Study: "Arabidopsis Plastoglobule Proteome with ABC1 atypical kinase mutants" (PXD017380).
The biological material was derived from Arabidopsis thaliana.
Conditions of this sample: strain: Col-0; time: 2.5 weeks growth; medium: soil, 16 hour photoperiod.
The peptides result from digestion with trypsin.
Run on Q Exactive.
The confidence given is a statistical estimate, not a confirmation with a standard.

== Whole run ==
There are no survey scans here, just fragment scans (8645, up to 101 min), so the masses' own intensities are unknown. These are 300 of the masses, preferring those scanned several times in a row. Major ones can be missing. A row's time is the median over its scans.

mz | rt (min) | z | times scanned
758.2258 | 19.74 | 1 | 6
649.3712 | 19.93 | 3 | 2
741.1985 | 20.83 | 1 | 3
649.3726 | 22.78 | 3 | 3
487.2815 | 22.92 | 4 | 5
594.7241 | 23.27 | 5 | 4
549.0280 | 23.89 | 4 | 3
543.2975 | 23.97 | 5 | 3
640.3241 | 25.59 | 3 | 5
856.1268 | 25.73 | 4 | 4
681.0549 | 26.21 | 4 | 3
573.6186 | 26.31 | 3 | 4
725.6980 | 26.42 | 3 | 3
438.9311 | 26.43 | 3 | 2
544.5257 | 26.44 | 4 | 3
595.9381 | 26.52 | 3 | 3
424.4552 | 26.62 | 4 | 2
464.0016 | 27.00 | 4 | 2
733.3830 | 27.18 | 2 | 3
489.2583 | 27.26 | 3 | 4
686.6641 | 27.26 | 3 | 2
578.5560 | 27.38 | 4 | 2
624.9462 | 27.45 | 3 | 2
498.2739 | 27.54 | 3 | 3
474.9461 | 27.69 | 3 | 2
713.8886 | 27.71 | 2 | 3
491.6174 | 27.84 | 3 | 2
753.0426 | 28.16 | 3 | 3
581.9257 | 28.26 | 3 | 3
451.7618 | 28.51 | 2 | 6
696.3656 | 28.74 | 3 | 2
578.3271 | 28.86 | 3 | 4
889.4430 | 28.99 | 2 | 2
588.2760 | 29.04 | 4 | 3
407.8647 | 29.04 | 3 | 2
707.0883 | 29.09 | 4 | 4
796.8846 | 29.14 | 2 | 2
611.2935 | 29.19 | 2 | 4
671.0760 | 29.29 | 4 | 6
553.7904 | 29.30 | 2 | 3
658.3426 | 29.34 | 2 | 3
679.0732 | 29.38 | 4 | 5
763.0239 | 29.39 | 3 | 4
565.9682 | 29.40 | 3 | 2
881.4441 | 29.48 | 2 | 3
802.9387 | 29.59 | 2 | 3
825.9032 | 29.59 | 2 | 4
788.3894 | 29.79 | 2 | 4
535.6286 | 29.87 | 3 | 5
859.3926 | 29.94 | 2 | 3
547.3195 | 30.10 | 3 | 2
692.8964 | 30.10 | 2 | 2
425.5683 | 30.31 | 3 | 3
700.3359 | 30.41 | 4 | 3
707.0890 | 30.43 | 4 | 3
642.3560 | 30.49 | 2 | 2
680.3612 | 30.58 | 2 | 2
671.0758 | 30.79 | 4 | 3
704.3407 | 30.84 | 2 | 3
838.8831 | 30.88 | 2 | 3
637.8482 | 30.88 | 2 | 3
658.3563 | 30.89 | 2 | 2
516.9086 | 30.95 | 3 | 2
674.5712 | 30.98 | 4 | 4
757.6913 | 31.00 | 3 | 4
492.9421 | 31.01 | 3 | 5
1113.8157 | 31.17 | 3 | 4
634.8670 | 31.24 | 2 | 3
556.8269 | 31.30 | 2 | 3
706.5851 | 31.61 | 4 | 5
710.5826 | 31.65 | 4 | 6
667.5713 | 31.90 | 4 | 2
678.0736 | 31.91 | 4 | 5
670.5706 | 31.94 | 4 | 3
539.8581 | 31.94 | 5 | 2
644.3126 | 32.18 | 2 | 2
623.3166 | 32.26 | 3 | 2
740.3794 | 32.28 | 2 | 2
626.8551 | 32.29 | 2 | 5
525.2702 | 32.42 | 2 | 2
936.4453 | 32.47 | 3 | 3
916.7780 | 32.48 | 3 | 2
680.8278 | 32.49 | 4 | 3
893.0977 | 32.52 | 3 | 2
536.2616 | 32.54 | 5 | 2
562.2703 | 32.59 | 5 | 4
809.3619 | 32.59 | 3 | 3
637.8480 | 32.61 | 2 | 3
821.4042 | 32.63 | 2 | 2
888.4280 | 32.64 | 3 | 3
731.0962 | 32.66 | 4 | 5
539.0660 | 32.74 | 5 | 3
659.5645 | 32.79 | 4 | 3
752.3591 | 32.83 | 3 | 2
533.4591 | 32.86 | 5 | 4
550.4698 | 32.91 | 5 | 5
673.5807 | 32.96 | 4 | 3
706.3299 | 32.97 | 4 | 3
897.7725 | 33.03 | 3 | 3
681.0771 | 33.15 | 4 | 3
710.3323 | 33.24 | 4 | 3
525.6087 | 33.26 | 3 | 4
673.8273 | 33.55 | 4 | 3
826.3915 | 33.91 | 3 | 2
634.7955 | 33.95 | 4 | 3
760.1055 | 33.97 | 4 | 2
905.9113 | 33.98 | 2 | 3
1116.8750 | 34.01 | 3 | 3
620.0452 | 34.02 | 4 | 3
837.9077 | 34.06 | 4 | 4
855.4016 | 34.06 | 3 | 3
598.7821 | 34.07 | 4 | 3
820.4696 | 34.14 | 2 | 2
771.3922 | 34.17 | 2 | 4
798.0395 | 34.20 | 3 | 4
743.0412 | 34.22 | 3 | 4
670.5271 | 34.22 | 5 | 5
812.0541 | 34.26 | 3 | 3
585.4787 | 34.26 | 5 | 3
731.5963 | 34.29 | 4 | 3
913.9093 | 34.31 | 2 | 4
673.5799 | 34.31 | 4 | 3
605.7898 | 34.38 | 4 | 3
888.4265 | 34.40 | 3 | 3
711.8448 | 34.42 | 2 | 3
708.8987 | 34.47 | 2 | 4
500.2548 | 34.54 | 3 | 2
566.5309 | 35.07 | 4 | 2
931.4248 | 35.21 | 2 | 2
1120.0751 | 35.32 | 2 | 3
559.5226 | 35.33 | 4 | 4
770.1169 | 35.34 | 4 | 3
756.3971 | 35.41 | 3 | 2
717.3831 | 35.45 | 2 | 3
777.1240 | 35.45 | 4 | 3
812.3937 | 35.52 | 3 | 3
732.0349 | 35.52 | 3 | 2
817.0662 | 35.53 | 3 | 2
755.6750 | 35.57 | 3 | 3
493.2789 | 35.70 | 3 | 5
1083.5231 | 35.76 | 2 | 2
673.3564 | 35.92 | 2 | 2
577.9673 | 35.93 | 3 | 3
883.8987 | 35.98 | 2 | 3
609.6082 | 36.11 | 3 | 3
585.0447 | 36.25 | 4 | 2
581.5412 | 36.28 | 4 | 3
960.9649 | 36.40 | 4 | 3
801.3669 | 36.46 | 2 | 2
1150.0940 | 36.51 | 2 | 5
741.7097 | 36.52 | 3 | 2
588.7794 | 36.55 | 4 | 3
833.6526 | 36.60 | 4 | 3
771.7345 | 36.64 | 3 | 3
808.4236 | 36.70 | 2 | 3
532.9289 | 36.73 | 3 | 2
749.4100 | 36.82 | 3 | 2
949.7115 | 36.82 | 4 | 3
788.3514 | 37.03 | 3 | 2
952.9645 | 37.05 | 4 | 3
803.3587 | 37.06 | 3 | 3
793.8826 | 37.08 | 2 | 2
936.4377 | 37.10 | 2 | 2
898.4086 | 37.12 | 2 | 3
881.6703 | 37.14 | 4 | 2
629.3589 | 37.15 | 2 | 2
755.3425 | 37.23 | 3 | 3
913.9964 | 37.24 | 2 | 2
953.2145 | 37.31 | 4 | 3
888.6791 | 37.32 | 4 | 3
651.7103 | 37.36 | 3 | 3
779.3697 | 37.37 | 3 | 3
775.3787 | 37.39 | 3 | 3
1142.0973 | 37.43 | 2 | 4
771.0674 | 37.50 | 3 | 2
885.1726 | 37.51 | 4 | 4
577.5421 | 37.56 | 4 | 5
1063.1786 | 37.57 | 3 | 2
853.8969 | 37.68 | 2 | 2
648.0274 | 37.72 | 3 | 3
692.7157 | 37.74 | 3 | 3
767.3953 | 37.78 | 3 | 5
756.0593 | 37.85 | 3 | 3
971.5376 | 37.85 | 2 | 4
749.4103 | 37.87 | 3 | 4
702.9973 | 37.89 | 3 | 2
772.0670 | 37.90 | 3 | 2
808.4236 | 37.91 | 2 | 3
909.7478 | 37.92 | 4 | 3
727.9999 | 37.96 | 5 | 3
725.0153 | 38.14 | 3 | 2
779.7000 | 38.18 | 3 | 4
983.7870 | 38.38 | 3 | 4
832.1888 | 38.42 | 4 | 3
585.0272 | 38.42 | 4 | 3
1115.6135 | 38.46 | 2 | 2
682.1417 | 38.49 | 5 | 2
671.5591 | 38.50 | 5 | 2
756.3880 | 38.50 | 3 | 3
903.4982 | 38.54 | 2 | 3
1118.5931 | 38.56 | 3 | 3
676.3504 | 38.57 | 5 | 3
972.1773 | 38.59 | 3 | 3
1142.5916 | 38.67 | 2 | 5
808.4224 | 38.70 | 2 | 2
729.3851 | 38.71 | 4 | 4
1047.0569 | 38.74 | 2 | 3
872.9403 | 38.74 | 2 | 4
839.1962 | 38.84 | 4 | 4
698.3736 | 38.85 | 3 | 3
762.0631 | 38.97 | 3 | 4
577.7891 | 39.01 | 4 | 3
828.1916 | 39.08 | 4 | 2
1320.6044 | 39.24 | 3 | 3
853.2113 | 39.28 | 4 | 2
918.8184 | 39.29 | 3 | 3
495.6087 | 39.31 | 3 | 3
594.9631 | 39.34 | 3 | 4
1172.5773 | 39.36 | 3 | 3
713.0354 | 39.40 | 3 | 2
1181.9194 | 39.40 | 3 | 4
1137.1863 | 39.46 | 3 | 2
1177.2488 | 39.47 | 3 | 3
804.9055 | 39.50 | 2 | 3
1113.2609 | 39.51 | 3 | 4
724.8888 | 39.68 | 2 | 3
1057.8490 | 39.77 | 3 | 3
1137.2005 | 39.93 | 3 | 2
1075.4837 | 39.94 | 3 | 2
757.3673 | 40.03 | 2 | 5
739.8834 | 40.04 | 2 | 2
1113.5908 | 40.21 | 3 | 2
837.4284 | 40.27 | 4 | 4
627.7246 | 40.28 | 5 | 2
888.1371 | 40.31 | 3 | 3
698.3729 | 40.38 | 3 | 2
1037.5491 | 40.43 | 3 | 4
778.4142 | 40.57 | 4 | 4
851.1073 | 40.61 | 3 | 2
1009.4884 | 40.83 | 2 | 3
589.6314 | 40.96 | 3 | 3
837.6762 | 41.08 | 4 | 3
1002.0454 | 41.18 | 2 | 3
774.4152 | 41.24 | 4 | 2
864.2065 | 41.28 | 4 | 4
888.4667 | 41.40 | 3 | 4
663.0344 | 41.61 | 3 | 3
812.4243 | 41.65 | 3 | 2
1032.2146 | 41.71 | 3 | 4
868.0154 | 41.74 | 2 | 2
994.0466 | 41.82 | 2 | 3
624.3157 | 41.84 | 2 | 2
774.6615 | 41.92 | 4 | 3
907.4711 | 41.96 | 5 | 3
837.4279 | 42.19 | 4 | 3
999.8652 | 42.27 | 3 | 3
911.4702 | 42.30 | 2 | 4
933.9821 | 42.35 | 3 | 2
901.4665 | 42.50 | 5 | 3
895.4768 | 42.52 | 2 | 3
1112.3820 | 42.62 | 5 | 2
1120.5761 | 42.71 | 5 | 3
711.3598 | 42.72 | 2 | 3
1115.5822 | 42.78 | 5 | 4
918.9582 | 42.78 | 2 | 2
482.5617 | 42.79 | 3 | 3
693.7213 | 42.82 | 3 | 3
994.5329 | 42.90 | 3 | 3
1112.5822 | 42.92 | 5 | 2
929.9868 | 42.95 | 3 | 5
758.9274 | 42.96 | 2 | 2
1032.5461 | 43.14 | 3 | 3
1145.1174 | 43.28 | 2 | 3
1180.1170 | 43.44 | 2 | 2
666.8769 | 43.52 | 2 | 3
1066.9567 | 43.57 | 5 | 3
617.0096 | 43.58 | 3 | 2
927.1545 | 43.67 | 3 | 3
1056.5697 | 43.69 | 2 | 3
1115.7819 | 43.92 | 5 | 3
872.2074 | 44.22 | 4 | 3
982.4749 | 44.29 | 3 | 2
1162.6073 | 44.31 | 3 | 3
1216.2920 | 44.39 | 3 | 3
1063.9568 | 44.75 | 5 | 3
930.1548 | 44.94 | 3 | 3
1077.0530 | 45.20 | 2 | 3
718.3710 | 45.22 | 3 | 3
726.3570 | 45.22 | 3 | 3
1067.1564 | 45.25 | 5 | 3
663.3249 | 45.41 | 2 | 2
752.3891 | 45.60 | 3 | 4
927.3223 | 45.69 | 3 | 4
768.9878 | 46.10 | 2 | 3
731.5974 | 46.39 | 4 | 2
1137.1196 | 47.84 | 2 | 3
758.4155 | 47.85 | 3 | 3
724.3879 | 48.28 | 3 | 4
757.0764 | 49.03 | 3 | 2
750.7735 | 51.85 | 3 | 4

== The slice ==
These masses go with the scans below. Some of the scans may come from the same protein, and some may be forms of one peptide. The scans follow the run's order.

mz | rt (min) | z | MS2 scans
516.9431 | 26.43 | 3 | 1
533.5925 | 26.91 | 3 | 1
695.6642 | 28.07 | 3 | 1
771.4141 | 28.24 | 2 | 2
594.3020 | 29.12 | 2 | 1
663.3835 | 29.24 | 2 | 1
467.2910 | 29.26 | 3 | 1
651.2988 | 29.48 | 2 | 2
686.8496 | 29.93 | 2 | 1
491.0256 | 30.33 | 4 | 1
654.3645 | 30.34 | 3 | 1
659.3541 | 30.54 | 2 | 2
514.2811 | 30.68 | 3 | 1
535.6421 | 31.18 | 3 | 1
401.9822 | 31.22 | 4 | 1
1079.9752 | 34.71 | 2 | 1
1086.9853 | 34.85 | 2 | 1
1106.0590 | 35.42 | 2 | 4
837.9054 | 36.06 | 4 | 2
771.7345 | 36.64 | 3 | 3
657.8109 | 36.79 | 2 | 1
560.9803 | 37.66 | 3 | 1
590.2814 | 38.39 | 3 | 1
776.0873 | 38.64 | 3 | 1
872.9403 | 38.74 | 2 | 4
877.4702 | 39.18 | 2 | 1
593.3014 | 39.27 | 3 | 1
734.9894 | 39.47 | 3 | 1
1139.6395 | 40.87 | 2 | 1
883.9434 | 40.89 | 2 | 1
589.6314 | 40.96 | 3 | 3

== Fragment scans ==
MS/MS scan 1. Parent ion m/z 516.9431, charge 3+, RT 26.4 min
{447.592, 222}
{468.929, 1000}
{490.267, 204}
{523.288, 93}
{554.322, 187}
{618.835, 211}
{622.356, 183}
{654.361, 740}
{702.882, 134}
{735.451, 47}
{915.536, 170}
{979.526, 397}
Labelled peaks: 523.288 = y4; 622.356 = y5 +V; 735.451 = y6 +I; 979.526 = y8 +PM(ox); 490.267 = y8(2+); 554.322 = y9(2+) +K; 618.835 = y10(2+) +E; 654.361 = y11(2+) +A; 702.882 = y12(2+) +P; 915.536 = y8-CH4SO
Putative peptide: SGPAEKPM(ox)IVVNYK (prob. 0.99)
From: Heat shock 70 kDa protein 3 (HSP70-3, O65719)

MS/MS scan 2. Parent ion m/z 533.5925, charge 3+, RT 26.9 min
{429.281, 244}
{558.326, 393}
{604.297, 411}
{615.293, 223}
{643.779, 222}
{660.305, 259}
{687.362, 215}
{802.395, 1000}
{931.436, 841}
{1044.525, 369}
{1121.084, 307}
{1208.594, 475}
Labelled peaks: 429.281 = y4; 558.326 = y5 +E; 687.362 = y6 +E; 802.395 = y7 +D; 931.436 = y8 +E; 1044.525 = y9 +I; 604.297 = y10(2+) +Y; 660.305 = y11-NH3(2+)
Putative peptide: VYEYIEDEEGKPK (prob. 0.99)
From: Electron transfer flavoprotein-ubiquinone oxidoreductase, mitochondrial (ETFQO, O22854)

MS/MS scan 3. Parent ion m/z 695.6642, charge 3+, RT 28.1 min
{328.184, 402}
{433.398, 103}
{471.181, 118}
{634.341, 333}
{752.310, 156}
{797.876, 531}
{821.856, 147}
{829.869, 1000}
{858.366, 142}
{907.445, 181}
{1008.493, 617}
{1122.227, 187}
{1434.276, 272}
Labelled peaks: 634.341 = y5; 907.445 = y8 +SAD; 1008.493 = y9 +T; 829.869 = y14(2+); 328.184 = b3 +LVD
Putative peptide: LVDVPEM(ox)NYTSADQPHPR (prob. 0.90)
From: Long chain acyl-CoA synthetase 6, peroxisomal (LACS6, Q8LPS1)

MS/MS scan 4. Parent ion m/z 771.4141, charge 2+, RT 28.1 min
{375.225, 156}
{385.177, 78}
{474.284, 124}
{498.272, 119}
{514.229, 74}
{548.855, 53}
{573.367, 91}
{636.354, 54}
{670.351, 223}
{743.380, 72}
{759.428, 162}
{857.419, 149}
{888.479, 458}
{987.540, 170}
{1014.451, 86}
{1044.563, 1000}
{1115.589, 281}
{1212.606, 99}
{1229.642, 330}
Labelled peaks: 375.225 = y3 +VEK; 474.284 = y4 +V; 573.367 = y5 +V; 759.428 = y7 +GE; 888.479 = y8 +E; 987.540 = y9 +V; 1044.563 = y10 +G; 1115.589 = y11 +A; 1229.642 = y12 +N; 498.272 = b5; 1212.606 = y12-NH3; 670.351 = y13-H2O(2+); 636.354 = b7-H2O
Putative peptide: IAQNAGVEGEVVVEK (prob. 0.99)
From: Chaperonin 60 subunit alpha 1, chloroplastic (CPN60A1, P21238)

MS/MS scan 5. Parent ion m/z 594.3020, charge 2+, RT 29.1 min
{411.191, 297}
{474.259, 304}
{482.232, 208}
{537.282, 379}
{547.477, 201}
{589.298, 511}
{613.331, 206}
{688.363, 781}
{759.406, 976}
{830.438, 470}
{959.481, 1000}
Labelled peaks: 474.259 = y4; 589.298 = y5 +D; 688.363 = y6 +V; 759.406 = y7 +A; 830.438 = y8 +A; 959.481 = y9 +E; 411.191 = b4-H2O; 482.232 = b5-H2O
Putative peptide: EVEAAVDADLR (prob. 0.99)
From: Alanine--tRNA ligase, chloroplastic/mitochondrial (EMB86, Q9FFC7)

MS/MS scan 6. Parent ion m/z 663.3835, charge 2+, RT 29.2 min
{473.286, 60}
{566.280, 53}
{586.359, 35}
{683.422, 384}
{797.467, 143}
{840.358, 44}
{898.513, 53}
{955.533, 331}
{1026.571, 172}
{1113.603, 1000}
Labelled peaks: 473.286 = y4; 683.422 = y6 +PI; 797.467 = y7 +N; 898.513 = y8 +T; 955.533 = y9 +G; 1026.571 = y10 +A; 1113.603 = y11 +S
Putative peptide: VISAGTNPIQVAR (prob. 0.99)
From: Chaperonin 60 subunit beta 4, chloroplastic (CPN60B4, Q9C667)

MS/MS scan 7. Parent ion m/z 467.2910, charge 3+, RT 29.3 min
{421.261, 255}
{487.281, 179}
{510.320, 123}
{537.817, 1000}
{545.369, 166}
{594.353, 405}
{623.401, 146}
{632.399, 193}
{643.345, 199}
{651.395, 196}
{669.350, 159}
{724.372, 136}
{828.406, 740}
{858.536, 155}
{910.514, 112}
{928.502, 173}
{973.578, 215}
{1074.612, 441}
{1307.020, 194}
Labelled peaks: 545.369 = y5; 858.536 = y7 +QK(cam); 973.578 = y8 +D; 487.281 = y8(2+); 1074.612 = y9 +T; 537.817 = y9(2+); 594.353 = y10(2+) +I; 421.261 = y7-NH3(2+)
Putative peptide: VLITDQK(cam)ITAIK (prob. 0.35)
From: Chaperonin 60 subunit alpha 1, chloroplastic (CPN60A1, P21238), if the peptide is right

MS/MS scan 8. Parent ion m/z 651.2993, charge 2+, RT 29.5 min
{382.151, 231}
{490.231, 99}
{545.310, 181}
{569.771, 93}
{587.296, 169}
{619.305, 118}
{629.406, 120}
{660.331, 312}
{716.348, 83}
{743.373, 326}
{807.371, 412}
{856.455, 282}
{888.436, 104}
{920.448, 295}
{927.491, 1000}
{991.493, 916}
Labelled peaks: 545.310 = y4; 660.331 = y5 +D; 807.371 = y6 +M(ox); 920.448 = y7 +L; 991.493 = y8 +A; 569.771 = y9(2+) +M(ox); 382.151 = b3 +YM(ox)A; 743.373 = y6-CH4SO; 856.455 = y7-CH4SO; 927.491 = y8-CH4SO; 619.305 = prec-CH4SO(2+)
Putative peptide: YM(ox)ALM(ox)DLQER (prob. 0.99)
From: NADP-dependent malic enzyme 2 (NADP-ME2, Q9LYG3) (or a close relative)

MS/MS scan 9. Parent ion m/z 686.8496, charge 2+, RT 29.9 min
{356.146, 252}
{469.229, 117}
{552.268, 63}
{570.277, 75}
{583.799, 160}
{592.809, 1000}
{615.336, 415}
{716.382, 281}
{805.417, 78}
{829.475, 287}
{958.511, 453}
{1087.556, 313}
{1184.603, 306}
Labelled peaks: 615.336 = y5; 716.382 = y6 +T; 829.475 = y7 +L; 958.511 = y8 +E; 1087.556 = y9 +E; 1184.603 = y10 +P; 592.809 = y10(2+); 583.799 = y10-H2O(2+); 356.146 = internal PEE; 469.229 = internal PEEL; 570.277 = internal PEELT
Putative peptide: TSPEELTPEEIK (prob. 0.99)
From: Formate--tetrahydrofolate ligase (THFS, Q9SPK5)

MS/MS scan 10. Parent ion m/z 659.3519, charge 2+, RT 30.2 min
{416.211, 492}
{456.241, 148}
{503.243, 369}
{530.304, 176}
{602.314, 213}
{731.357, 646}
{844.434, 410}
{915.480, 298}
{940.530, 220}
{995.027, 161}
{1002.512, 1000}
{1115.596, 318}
Labelled peaks: 416.211 = y4; 503.243 = y5 +S; 602.314 = y6 +V; 731.357 = y7 +E; 844.434 = y8 +I; 915.480 = y9 +A; 1002.512 = y10 +S; 1115.596 = y11 +I; 456.241 = b5-H2O
Putative peptide: TTISAIEVSPDGK (prob. 0.99)
From: Peptidyl-prolyl cis-trans isomerase CYP71 (CYP71, Q8W4D0)

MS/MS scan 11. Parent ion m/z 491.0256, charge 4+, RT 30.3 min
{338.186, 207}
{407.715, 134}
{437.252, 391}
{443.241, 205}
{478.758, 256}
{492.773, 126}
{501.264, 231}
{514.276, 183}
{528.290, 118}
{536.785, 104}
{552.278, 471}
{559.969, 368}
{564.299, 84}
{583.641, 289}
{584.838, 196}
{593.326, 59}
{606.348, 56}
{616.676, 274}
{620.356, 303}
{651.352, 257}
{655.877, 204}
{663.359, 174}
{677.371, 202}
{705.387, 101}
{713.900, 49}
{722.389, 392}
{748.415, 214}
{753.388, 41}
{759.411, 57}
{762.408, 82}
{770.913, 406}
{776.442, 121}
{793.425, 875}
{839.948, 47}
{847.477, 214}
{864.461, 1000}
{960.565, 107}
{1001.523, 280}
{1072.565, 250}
Labelled peaks: 338.186 = y2 +YR; 437.252 = y3 +V; 552.278 = y4 +D; 651.352 = y5 +V; 722.389 = y6 +A; 793.425 = y7 +A; 864.461 = y8 +A; 1001.523 = y9 +H; 501.264 = y9(2+); 1072.565 = y10 +A; 536.785 = y10(2+); 593.326 = y11(2+) +L; 713.900 = y13(2+) +QL; 770.913 = y14(2+) +N; 514.276 = y14(3+); 559.969 = y15(3+) +H; 583.641 = y16(3+) +A; 616.676 = y17(3+) +V; 663.359 = b6; 776.442 = b7 +L; 960.565 = b9 +LA; 584.838 = b11(2+) +HA; 620.356 = b12(2+) +A; 655.877 = b13(2+) +A; 705.387 = y13-NH3(2+); 762.408 = y14-NH3(2+); 759.411 = b7-NH3
Putative peptide: IVAHNQLLAHAAAVDVYR (prob. 0.99)
From: Myrosinase 1 (TGG1, P37702)

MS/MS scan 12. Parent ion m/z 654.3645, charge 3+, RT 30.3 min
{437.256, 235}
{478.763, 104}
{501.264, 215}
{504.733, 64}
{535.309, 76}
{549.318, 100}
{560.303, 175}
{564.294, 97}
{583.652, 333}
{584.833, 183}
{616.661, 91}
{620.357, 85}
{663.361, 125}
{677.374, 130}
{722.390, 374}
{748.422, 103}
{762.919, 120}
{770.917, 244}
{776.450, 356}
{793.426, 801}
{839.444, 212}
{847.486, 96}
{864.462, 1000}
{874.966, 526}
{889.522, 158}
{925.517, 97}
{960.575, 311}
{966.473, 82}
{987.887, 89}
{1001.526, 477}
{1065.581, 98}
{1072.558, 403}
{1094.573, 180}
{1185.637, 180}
Same neutral mass as scan 11, at another charge and at about the same time. Recurring here: that scan's y6, y7, y8, y9, y9(2+), y10, y14(2+) and y16(3+).
Labelled peaks: 437.256 = y3 +VYR; 722.390 = y6 +AVD; 793.426 = y7 +A; 864.462 = y8 +A; 1001.526 = y9 +H; 501.264 = y9(2+); 1072.558 = y10 +A; 1185.637 = y11 +L; 770.917 = y14(2+) +NQL; 839.444 = y15(2+) +H; 874.966 = y16(2+) +A; 583.652 = y16(3+); 535.309 = b5; 663.361 = b6 +Q; 776.450 = b7 +L; 889.522 = b8 +L; 960.575 = b9 +A; 549.318 = b10(2+) +H; 584.833 = b11(2+) +A; 620.357 = b12(2+) +A; 762.919 = b15(2+) +AVD
Putative peptide: IVAHNQLLAHAAAVDVYR (prob. 0.99)
From: Myrosinase 1 (TGG1, P37702)

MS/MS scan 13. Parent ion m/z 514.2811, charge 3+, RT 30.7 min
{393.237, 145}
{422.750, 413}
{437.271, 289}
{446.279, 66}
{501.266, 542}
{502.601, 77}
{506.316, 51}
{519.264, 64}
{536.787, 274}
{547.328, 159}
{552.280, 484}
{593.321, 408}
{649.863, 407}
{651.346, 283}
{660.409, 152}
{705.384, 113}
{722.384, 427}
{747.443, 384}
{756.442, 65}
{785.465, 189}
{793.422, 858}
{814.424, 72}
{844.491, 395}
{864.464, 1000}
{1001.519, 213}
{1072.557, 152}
Against scan 12, this peptide measures about 420.25 Da lighter. The peaks in common include scan 12's y6, y7, y8, y9, y9(2+) and y10.
Labelled peaks: 552.280 = y4; 651.346 = y5 +V; 722.384 = y6 +A; 793.422 = y7 +A; 864.464 = y8 +A; 1001.519 = y9 +H; 501.266 = y9(2+); 1072.557 = y10 +A; 536.787 = y10(2+); 593.321 = y11(2+) +L; 649.863 = y12(2+) +L; 705.384 = y13-NH3(2+)
Putative peptide: NQLLAHAAAVDVYR (prob. 0.99)
From: Myrosinase 1 (TGG1, P37702)

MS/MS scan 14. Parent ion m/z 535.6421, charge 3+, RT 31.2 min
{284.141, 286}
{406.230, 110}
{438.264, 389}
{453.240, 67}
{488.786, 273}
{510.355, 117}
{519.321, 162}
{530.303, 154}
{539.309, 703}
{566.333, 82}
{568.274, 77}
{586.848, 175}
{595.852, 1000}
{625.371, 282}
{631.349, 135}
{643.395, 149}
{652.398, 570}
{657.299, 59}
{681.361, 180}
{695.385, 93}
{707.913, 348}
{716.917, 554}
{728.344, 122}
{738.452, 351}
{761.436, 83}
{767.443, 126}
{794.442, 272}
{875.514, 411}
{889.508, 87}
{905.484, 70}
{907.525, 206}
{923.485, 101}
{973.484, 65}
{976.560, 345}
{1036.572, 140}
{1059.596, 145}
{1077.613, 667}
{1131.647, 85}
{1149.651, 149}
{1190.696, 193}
Labelled peaks: 625.371 = y5; 738.452 = y6 +I; 875.514 = y7 +H; 438.264 = y7(2+); 976.560 = y8 +T; 488.786 = y8(2+); 1077.613 = y9 +T; 539.309 = y9(2+); 1190.696 = y10 +I; 595.852 = y10(2+); 652.398 = y11(2+) +I; 716.917 = y12(2+) +E; 767.443 = y13(2+) +T; 1059.596 = y9-H2O; 530.303 = y9-H2O(2+); 586.848 = y10-H2O(2+); 643.395 = y11-H2O(2+); 707.913 = y12-H2O(2+)
Putative peptide: ATEIITTHIDILHK (prob. 0.99)
From: ATP-dependent zinc metalloprotease FTSH 1, chloroplastic (FTSH1, Q39102)

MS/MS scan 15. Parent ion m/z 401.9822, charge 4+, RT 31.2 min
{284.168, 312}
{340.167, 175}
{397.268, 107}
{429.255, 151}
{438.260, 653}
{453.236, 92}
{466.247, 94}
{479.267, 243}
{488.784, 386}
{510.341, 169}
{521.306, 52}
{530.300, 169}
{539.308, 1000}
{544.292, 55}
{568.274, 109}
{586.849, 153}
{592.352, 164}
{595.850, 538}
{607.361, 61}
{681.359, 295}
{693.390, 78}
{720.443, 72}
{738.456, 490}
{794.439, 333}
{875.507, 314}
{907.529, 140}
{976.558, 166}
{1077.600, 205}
The same neutral mass as scan 14, at another charge and at about the same time. Shared peaks include scan 14's y6, y7, y7(2+), y8, y8(2+), y9, y9(2+) and y10(2+).
Labelled peaks: 510.341 = y4; 738.456 = y6 +ID; 875.507 = y7 +H; 438.260 = y7(2+); 976.558 = y8 +T; 488.784 = y8(2+); 1077.600 = y9 +T; 539.308 = y9(2+); 595.850 = y10(2+) +I; 607.361 = y5-H2O; 720.443 = y6-H2O; 429.255 = y7-H2O(2+); 530.300 = y9-H2O(2+); 586.849 = y10-H2O(2+)
Putative peptide: ATEIITTHIDILHK (prob. 0.99)
From: ATP-dependent zinc metalloprotease FTSH 1, chloroplastic (FTSH1, Q39102)

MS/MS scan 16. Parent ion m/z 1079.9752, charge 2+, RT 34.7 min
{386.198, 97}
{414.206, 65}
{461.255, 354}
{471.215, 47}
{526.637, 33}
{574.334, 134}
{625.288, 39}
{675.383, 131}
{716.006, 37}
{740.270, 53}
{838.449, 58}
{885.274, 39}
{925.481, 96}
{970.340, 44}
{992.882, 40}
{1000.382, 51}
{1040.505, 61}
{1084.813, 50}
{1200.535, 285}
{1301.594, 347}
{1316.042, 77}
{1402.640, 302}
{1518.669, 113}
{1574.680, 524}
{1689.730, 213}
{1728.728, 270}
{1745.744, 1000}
Labelled peaks: 461.255 = y3 +WQK; 574.334 = y4 +L; 675.383 = y5 +T; 838.449 = y6 +Y; 925.481 = y7 +S; 1040.505 = y8 +D; 1200.535 = y9 +C(cam); 1301.594 = y10 +T; 1402.640 = y11 +T; 1574.680 = y13 +GD; 1745.744 = y15 +GN; 471.215 = b6; 1728.728 = y15-NH3
Putative peptide: GGADLGNGDTTC(cam)DSYTLWQK (prob. 0.99)
From: Myrosinase 1 (TGG1, P37702)

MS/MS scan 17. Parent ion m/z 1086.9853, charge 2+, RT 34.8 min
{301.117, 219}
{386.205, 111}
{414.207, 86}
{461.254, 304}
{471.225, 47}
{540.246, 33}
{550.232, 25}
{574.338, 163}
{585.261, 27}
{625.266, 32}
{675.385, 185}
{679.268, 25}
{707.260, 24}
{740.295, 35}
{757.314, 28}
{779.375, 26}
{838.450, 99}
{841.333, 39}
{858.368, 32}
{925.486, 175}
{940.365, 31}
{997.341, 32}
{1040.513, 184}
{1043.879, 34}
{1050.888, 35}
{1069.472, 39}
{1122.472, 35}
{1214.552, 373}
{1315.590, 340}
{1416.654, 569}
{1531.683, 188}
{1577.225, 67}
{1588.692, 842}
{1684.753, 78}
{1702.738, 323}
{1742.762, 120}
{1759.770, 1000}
Against scan 16, the neutral mass is about 14.02 Da heavier. Shared peaks include scan 16's b6, y3, y4, y5, y6, y7 and y8. Shifted by that mass: that scan's y9 to 1214.552, y10 to 1315.590, y11 to 1416.654, y13 to 1588.692, y15 to 1759.770.
Labelled peaks: 461.254 = y3 +WQK; 574.338 = y4 +L; 675.385 = y5 +T; 838.450 = y6 +Y; 925.486 = y7 +S; 1040.513 = y8 +D; 1214.552 = y9 +C(pam); 1315.590 = y10 +T; 1416.654 = y11 +T; 1531.683 = y12 +D; 1588.692 = y13 +G; 1702.738 = y14 +N; 1759.770 = y15 +G; 301.117 = b4; 414.207 = b5 +L; 471.225 = b6 +G; 585.261 = b7 +N; 757.314 = b9 +GD; 858.368 = b10 +T; 1684.753 = y14-H2O; 1742.762 = y15-NH3; 625.266 = b8-NH3; 740.295 = b9-NH3; 841.333 = b10-NH3; 386.205 = a5
Putative peptide: GGADLGNGDTTC(pam)DSYTLWQK (prob. 0.90)
From: Myrosinase 1 (TGG1, P37702)

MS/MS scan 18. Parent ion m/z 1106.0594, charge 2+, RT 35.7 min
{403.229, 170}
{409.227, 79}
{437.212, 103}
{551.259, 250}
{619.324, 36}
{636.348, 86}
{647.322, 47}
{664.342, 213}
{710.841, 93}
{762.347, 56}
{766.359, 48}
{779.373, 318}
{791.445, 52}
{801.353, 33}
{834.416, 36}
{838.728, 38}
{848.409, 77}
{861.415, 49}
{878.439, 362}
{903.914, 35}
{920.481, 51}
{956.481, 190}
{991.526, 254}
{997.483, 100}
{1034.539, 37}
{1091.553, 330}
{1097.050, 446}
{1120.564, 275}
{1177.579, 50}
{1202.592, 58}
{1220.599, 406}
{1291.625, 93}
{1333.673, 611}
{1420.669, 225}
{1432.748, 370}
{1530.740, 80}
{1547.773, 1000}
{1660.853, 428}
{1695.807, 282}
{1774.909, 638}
Labelled peaks: 403.229 = y4; 791.445 = y7 +QFI; 920.481 = y8 +E; 1034.539 = y9 +N; 1091.553 = y10 +G; 1220.599 = y11 +E; 1333.673 = y12 +L; 1432.748 = y13 +V; 1547.773 = y14 +D; 1660.853 = y15 +I; 1774.909 = y16 +N; 956.481 = y17(2+) +H; 437.212 = b4; 551.259 = b5 +N; 664.342 = b6 +I; 779.373 = b7 +D; 878.439 = b8 +V; 991.526 = b9 +L; 1120.564 = b10 +E; 1177.579 = b11 +G; 1291.625 = b12 +N; 1420.669 = b13 +E; 710.841 = b13(2+); 1695.807 = b15 +QF; 848.409 = b15(2+); 997.483 = b18(2+) +INA; 1202.592 = y11-H2O; 647.322 = b6-NH3; 762.347 = b7-NH3; 861.415 = b8-NH3; 1530.740 = b14-H2O; 766.359 = b14-NH3(2+); 636.348 = a6; 1097.050 = prec-H2O(2+)
Putative peptide: LGEHNIDVLEGNEQFINAAK (prob. 0.99)
From: Trypsin (P00761, Sus scrofa), a common contaminant

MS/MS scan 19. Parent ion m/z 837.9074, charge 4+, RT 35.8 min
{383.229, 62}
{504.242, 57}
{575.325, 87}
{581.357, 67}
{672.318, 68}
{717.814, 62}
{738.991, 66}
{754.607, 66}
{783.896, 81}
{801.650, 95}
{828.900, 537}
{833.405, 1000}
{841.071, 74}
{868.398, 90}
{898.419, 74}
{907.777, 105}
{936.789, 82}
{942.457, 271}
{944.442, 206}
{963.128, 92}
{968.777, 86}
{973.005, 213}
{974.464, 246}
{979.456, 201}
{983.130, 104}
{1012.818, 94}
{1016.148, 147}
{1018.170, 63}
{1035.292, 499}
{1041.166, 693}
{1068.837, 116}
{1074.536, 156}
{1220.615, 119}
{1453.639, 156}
Labelled peaks: nothing assigned
Putative peptide: unidentified

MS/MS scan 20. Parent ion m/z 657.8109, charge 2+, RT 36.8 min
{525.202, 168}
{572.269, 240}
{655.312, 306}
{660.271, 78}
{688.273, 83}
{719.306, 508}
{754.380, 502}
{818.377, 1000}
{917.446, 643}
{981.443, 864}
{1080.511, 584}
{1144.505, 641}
Labelled peaks: 572.269 = y4; 719.306 = y5 +M(ox); 818.377 = y6 +V; 981.443 = y7 +Y; 1144.505 = y8 +Y; 655.312 = y5-CH4SO; 754.380 = y6-CH4SO; 917.446 = y7-CH4SO; 1080.511 = y8-CH4SO; 525.202 = internal YVM(ox)D
Putative peptide: GIYYVM(ox)DYFK (prob. 0.99)
From: Myrosinase 1 (TGG1, P37702)

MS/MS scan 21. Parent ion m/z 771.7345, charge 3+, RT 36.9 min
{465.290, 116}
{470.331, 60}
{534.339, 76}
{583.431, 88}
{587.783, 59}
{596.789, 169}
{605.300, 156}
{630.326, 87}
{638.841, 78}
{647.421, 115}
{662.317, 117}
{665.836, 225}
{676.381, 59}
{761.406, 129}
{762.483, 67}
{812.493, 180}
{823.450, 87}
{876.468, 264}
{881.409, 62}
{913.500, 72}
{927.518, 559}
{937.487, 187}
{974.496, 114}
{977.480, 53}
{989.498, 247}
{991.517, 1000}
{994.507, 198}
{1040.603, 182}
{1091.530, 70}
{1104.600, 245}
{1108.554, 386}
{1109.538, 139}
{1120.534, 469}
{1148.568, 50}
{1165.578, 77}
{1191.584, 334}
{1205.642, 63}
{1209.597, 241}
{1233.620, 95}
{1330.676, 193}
Labelled peaks: nothing assigned
Putative peptide: not identified

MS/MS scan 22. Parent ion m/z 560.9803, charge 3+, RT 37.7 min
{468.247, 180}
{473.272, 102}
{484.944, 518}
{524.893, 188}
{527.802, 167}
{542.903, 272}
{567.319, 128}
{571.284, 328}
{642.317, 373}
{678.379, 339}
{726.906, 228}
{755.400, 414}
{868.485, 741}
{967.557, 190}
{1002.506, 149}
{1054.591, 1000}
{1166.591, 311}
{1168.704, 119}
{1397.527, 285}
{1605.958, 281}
Labelled peaks: 571.284 = y5; 642.317 = y6 +A; 755.400 = y7 +L; 868.485 = y8 +L; 967.557 = y9 +V; 1054.591 = y10 +S; 527.802 = y10(2+); 678.379 = y13(2+) +STL; 726.906 = y14(2+) +P; 484.944 = y14(3+)
Putative peptide: LDPSTLSVLLAHSEAK (prob. 0.99)
From: Isovalerate--CoA ligase AAE2 (AAE2, Q9SEY5)

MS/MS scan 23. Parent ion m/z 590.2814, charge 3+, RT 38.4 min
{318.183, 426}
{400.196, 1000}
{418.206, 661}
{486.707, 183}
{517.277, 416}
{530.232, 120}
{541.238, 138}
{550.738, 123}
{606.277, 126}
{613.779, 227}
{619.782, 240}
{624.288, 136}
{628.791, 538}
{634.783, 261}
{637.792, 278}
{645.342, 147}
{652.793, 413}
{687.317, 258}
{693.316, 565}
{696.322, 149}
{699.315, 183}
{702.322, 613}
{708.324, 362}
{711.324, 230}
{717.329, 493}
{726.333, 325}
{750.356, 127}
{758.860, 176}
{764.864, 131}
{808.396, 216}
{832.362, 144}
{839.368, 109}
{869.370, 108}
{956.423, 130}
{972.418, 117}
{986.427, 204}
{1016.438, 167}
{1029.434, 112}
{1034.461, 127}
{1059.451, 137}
Labelled peaks: nothing assigned
Putative peptide: no confident match

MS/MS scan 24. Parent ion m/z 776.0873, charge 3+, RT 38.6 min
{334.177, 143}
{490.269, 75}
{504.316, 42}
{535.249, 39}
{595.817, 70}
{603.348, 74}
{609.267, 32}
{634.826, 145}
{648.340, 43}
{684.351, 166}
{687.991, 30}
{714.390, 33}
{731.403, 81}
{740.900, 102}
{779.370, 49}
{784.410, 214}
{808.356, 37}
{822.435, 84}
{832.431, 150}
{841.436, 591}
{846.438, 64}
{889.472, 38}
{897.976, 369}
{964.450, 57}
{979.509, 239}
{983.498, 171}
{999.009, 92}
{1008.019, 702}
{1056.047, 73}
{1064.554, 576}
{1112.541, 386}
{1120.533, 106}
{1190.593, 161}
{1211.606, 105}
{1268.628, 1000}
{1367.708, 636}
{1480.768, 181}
Labelled peaks: 490.269 = y5; 603.348 = y6 +L; 731.403 = y7 +Q; 846.438 = y8 +D; 983.498 = y9 +H; 1112.541 = y10 +E; 1211.606 = y11 +V; 1268.628 = y12 +G; 634.826 = y12(2+); 1367.708 = y13 +V; 684.351 = y13(2+); 1480.768 = y14 +L; 740.900 = y14(2+); 784.410 = y15(2+) +S; 841.436 = y16(2+) +N; 897.976 = y17(2+) +L; 979.509 = y18(2+) +Y; 1008.019 = y19(2+) +G; 1064.554 = y20(2+) +L; 714.390 = y7-NH3; 832.431 = y16-H2O(2+); 889.472 = y17-NH3(2+); 999.009 = y19-H2O(2+); 1056.047 = y20-NH3(2+); 334.177 = internal LGY
Putative peptide: VVLGYLNSLVGVEHDQLNAASK (prob. 0.99)
From: Protein disulfide isomerase-like 1-4 (PDIL1-4, Q9FF55)

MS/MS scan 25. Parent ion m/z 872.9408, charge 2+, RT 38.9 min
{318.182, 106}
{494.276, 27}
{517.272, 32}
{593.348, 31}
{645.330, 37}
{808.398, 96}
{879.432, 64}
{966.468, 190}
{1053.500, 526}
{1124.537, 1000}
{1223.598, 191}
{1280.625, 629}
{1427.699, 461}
Labelled peaks: 517.272 = y5; 645.330 = y6 +Q; 808.398 = y7 +Y; 879.432 = y8 +A; 966.468 = y9 +S; 1053.500 = y10 +S; 1124.537 = y11 +A; 1223.598 = y12 +V; 1280.625 = y13 +G; 1427.699 = y14 +F; 318.182 = b3 +GFI
Putative peptide: GFIFGVASSAYQVEGGR (prob. 0.99)
From: Myrosinase 1 (TGG1, P37702)

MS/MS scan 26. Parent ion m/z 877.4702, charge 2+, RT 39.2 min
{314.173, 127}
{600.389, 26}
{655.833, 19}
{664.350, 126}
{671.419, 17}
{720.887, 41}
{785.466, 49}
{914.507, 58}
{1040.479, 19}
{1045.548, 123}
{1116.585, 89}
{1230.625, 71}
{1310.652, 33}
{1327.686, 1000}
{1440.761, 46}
Labelled peaks: 600.389 = y6; 671.419 = y7 +A; 785.466 = y8 +N; 914.507 = y9 +E; 1045.548 = y10 +M; 1116.585 = y11 +A; 1230.625 = y12 +N; 1327.686 = y13 +P; 664.350 = y13(2+); 1440.761 = y14 +L; 720.887 = y14(2+); 314.173 = b3 +AIE; 1310.652 = y13-NH3; 655.833 = y13-NH3(2+)
Putative peptide: AIELPNAMENAGAALIR (prob. 0.99)
From: Chaperonin 60 subunit alpha 1, chloroplastic (CPN60A1, P21238)

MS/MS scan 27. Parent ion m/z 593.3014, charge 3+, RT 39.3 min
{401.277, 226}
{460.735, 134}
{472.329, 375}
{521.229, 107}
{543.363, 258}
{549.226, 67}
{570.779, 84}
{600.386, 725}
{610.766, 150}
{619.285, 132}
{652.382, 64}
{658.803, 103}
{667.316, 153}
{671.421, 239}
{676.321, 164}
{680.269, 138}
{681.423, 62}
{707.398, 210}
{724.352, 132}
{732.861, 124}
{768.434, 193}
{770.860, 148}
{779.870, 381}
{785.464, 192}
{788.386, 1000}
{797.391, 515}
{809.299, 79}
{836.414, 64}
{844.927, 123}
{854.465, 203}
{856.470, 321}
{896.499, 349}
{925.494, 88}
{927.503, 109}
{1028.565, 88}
Relative to scan 26, the neutral mass is about 23.96 Da heavier. Shared peaks include that scan's y6, y7 and y8. Moved by the same mass, divided by the ion's charge: scan 26's y13(2+) to 676.321, y14(2+) to 732.861.
Labelled peaks: 472.329 = y4; 543.363 = y5 +A; 600.386 = y6 +G; 671.421 = y7 +A; 785.464 = y8 +N; 570.779 = y11(2+) +AME(al); 676.321 = y13(2+) +PN; 732.861 = y14(2+) +L; 797.391 = y15(2+) +E; 768.434 = y8-NH3; 460.735 = y9-H2O(2+); 619.285 = y12-NH3(2+); 667.316 = y13-H2O(2+); 724.352 = y14-NH3(2+); 788.386 = y15-H2O(2+); 844.927 = y16-H2O(2+)
Putative peptide: AIELPNAMENAGAALIR, carrying an aluminium ion in place of three protons (+23.958 Da) at an undetermined site (prob. 0.90)
From: Chaperonin 60 subunit alpha 1, chloroplastic (CPN60A1, P21238)

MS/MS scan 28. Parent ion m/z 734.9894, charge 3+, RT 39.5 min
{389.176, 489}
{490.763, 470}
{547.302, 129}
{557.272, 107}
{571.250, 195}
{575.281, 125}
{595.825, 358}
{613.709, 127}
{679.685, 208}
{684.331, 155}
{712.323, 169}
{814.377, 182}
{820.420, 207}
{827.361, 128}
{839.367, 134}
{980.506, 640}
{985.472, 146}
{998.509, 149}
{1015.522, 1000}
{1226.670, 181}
Labelled peaks: nothing assigned
Putative peptide: unassigned

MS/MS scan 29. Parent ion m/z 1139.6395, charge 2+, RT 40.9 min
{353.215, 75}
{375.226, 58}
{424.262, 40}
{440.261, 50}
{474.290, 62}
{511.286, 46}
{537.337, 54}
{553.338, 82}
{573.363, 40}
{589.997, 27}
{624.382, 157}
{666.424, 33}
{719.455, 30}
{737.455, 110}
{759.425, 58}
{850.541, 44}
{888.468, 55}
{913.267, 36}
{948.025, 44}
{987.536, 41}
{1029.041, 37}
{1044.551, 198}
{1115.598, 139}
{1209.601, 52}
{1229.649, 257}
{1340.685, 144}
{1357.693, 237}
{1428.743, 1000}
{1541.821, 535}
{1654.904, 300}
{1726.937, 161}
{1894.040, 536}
Compared with scan 4, this peptide measures about 736.45 Da heavier. Shared peaks include scan 4's y4, y5, y7, y8, y9, y10, y11 and y12.
Labelled peaks: 375.226 = y3 +VEK; 474.290 = y4 +V; 573.363 = y5 +V; 759.425 = y7 +GE; 888.468 = y8 +E; 987.536 = y9 +V; 1044.551 = y10 +G; 1115.598 = y11 +A; 1229.649 = y12 +N; 1357.693 = y13 +Q; 1428.743 = y14 +A; 1541.821 = y15 +I; 1654.904 = y16 +L; 1894.040 = y19 +PAA; 553.338 = b6; 624.382 = b7 +A; 737.455 = b8 +L; 850.541 = b9 +I; 1340.685 = y13-NH3; 719.455 = b8-H2O; 537.337 = internal PAALIA
Putative peptide: ALLSPAALIAQNAGVEGEVVVEK (prob. 0.99)
From: Chaperonin 60 subunit alpha 1, chloroplastic (CPN60A1, P21238)

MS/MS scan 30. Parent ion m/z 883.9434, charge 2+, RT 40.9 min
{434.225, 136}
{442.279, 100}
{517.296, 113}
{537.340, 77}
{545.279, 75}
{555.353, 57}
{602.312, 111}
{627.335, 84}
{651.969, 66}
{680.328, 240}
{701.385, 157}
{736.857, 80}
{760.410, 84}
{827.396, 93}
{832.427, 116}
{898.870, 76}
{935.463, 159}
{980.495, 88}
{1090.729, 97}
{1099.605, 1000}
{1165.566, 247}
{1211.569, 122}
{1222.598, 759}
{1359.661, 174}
Labelled peaks: 434.225 = y4; 701.385 = y7 +GPL; 832.427 = y8 +M; 1165.566 = y10 +WF; 1222.598 = y11 +G; 1359.661 = y12 +H; 680.328 = y12(2+); 827.396 = y14(2+) +FF; 545.279 = b4; 602.312 = b5 +G; 935.463 = b7 +WF; 627.335 = y6-NH3; 517.296 = a4
Putative peptide: IFFHGWFMGPLTEGK (prob. 0.99)
From: Myrosinase 1 (TGG1, P37702)

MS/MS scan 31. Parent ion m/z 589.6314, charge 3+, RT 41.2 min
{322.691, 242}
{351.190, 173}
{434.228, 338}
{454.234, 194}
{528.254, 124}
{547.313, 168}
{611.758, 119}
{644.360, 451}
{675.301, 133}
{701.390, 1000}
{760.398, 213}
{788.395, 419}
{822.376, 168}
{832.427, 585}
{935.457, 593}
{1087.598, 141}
The same neutral mass as scan 30, at another charge and at about the same time. Shared peaks include that scan's b7, y4, y7 and y8.
Labelled peaks: 434.228 = y4; 547.313 = y5 +L; 644.360 = y6 +P; 322.691 = y6(2+); 701.390 = y7 +G; 351.190 = y7(2+); 832.427 = y8 +M; 788.395 = b6; 935.457 = b7 +F; 760.398 = a6
Putative peptide: IFFHGWFMGPLTEGK (prob. 0.90)
From: Myrosinase 1 (TGG1, P37702)

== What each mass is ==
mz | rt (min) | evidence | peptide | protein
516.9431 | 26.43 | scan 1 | SGPAEKPM(ox)IVVNYK | HSP70-3
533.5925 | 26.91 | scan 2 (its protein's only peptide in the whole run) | VYEYIEDEEGKPK | ETFQO (rests on one peptide)
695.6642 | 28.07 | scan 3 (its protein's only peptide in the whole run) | LVDVPEM(ox)NYTSADQPHPR | LACS6 (rests on one peptide)
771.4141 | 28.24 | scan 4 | IAQNAGVEGEVVVEK | CPN60A1
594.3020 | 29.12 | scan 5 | EVEAAVDADLR | EMB86
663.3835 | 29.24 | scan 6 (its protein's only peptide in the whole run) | VISAGTNPIQVAR | CPN60B4 (rests on one peptide)
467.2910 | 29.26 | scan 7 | VLITDQK(cam)ITAIK (only a guess) | CPN60A1, if the peptide is right
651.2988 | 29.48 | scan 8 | YM(ox)ALM(ox)DLQER | NADP-ME2 (or a close relative)
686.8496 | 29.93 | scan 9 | TSPEELTPEEIK | THFS
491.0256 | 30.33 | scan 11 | IVAHNQLLAHAAAVDVYR | TGG1
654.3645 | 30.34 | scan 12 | IVAHNQLLAHAAAVDVYR | TGG1
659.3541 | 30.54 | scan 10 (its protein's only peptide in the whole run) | TTISAIEVSPDGK | CYP71 (rests on one peptide)
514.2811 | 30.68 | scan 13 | NQLLAHAAAVDVYR | TGG1
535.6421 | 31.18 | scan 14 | ATEIITTHIDILHK | FTSH1
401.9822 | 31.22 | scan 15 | ATEIITTHIDILHK | FTSH1
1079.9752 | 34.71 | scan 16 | GGADLGNGDTTC(cam)DSYTLWQK | TGG1
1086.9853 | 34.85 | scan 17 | GGADLGNGDTTC(pam)DSYTLWQK | TGG1
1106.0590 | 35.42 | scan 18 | LGEHNIDVLEGNEQFINAAK | Trypsin (P00761) of Sus scrofa, a contaminant
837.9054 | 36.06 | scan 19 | unassigned | -
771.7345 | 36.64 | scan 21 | unassigned | -
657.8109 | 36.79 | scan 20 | GIYYVM(ox)DYFK | TGG1
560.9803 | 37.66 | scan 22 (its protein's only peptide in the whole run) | LDPSTLSVLLAHSEAK | AAE2 (rests on one peptide)
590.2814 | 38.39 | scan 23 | unassigned | -
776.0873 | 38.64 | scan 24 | VVLGYLNSLVGVEHDQLNAASK | PDIL1-4
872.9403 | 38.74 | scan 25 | GFIFGVASSAYQVEGGR | TGG1
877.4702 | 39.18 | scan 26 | AIELPNAMENAGAALIR | CPN60A1
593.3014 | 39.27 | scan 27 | AIELPNAMENAGAALIR with an aluminium ion in place of three protons (+23.958 Da) (unlocalised) | CPN60A1
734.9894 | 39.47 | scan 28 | unassigned | -
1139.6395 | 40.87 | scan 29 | ALLSPAALIAQNAGVEGEVVVEK | CPN60A1
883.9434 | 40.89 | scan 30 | IFFHGWFMGPLTEGK | TGG1
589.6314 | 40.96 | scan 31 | IFFHGWFMGPLTEGK | TGG1

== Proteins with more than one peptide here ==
- Scans 4, 26, 27 and 29: 3 peptides of Chaperonin 60 subunit alpha 1, chloroplastic (CPN60A1, P21238). These scans cover residues 103-119 and 492-514 of its 586 residues. Scan 7 may belong here too.
- Scans 11, 12, 13, 16, 17, 20, 25, 30 and 31: 6 peptides of Myrosinase 1 (TGG1, P37702). These scans cover residues 46-62, 80-99, 243-260, 298-312 and 399-408 of its 541 residues.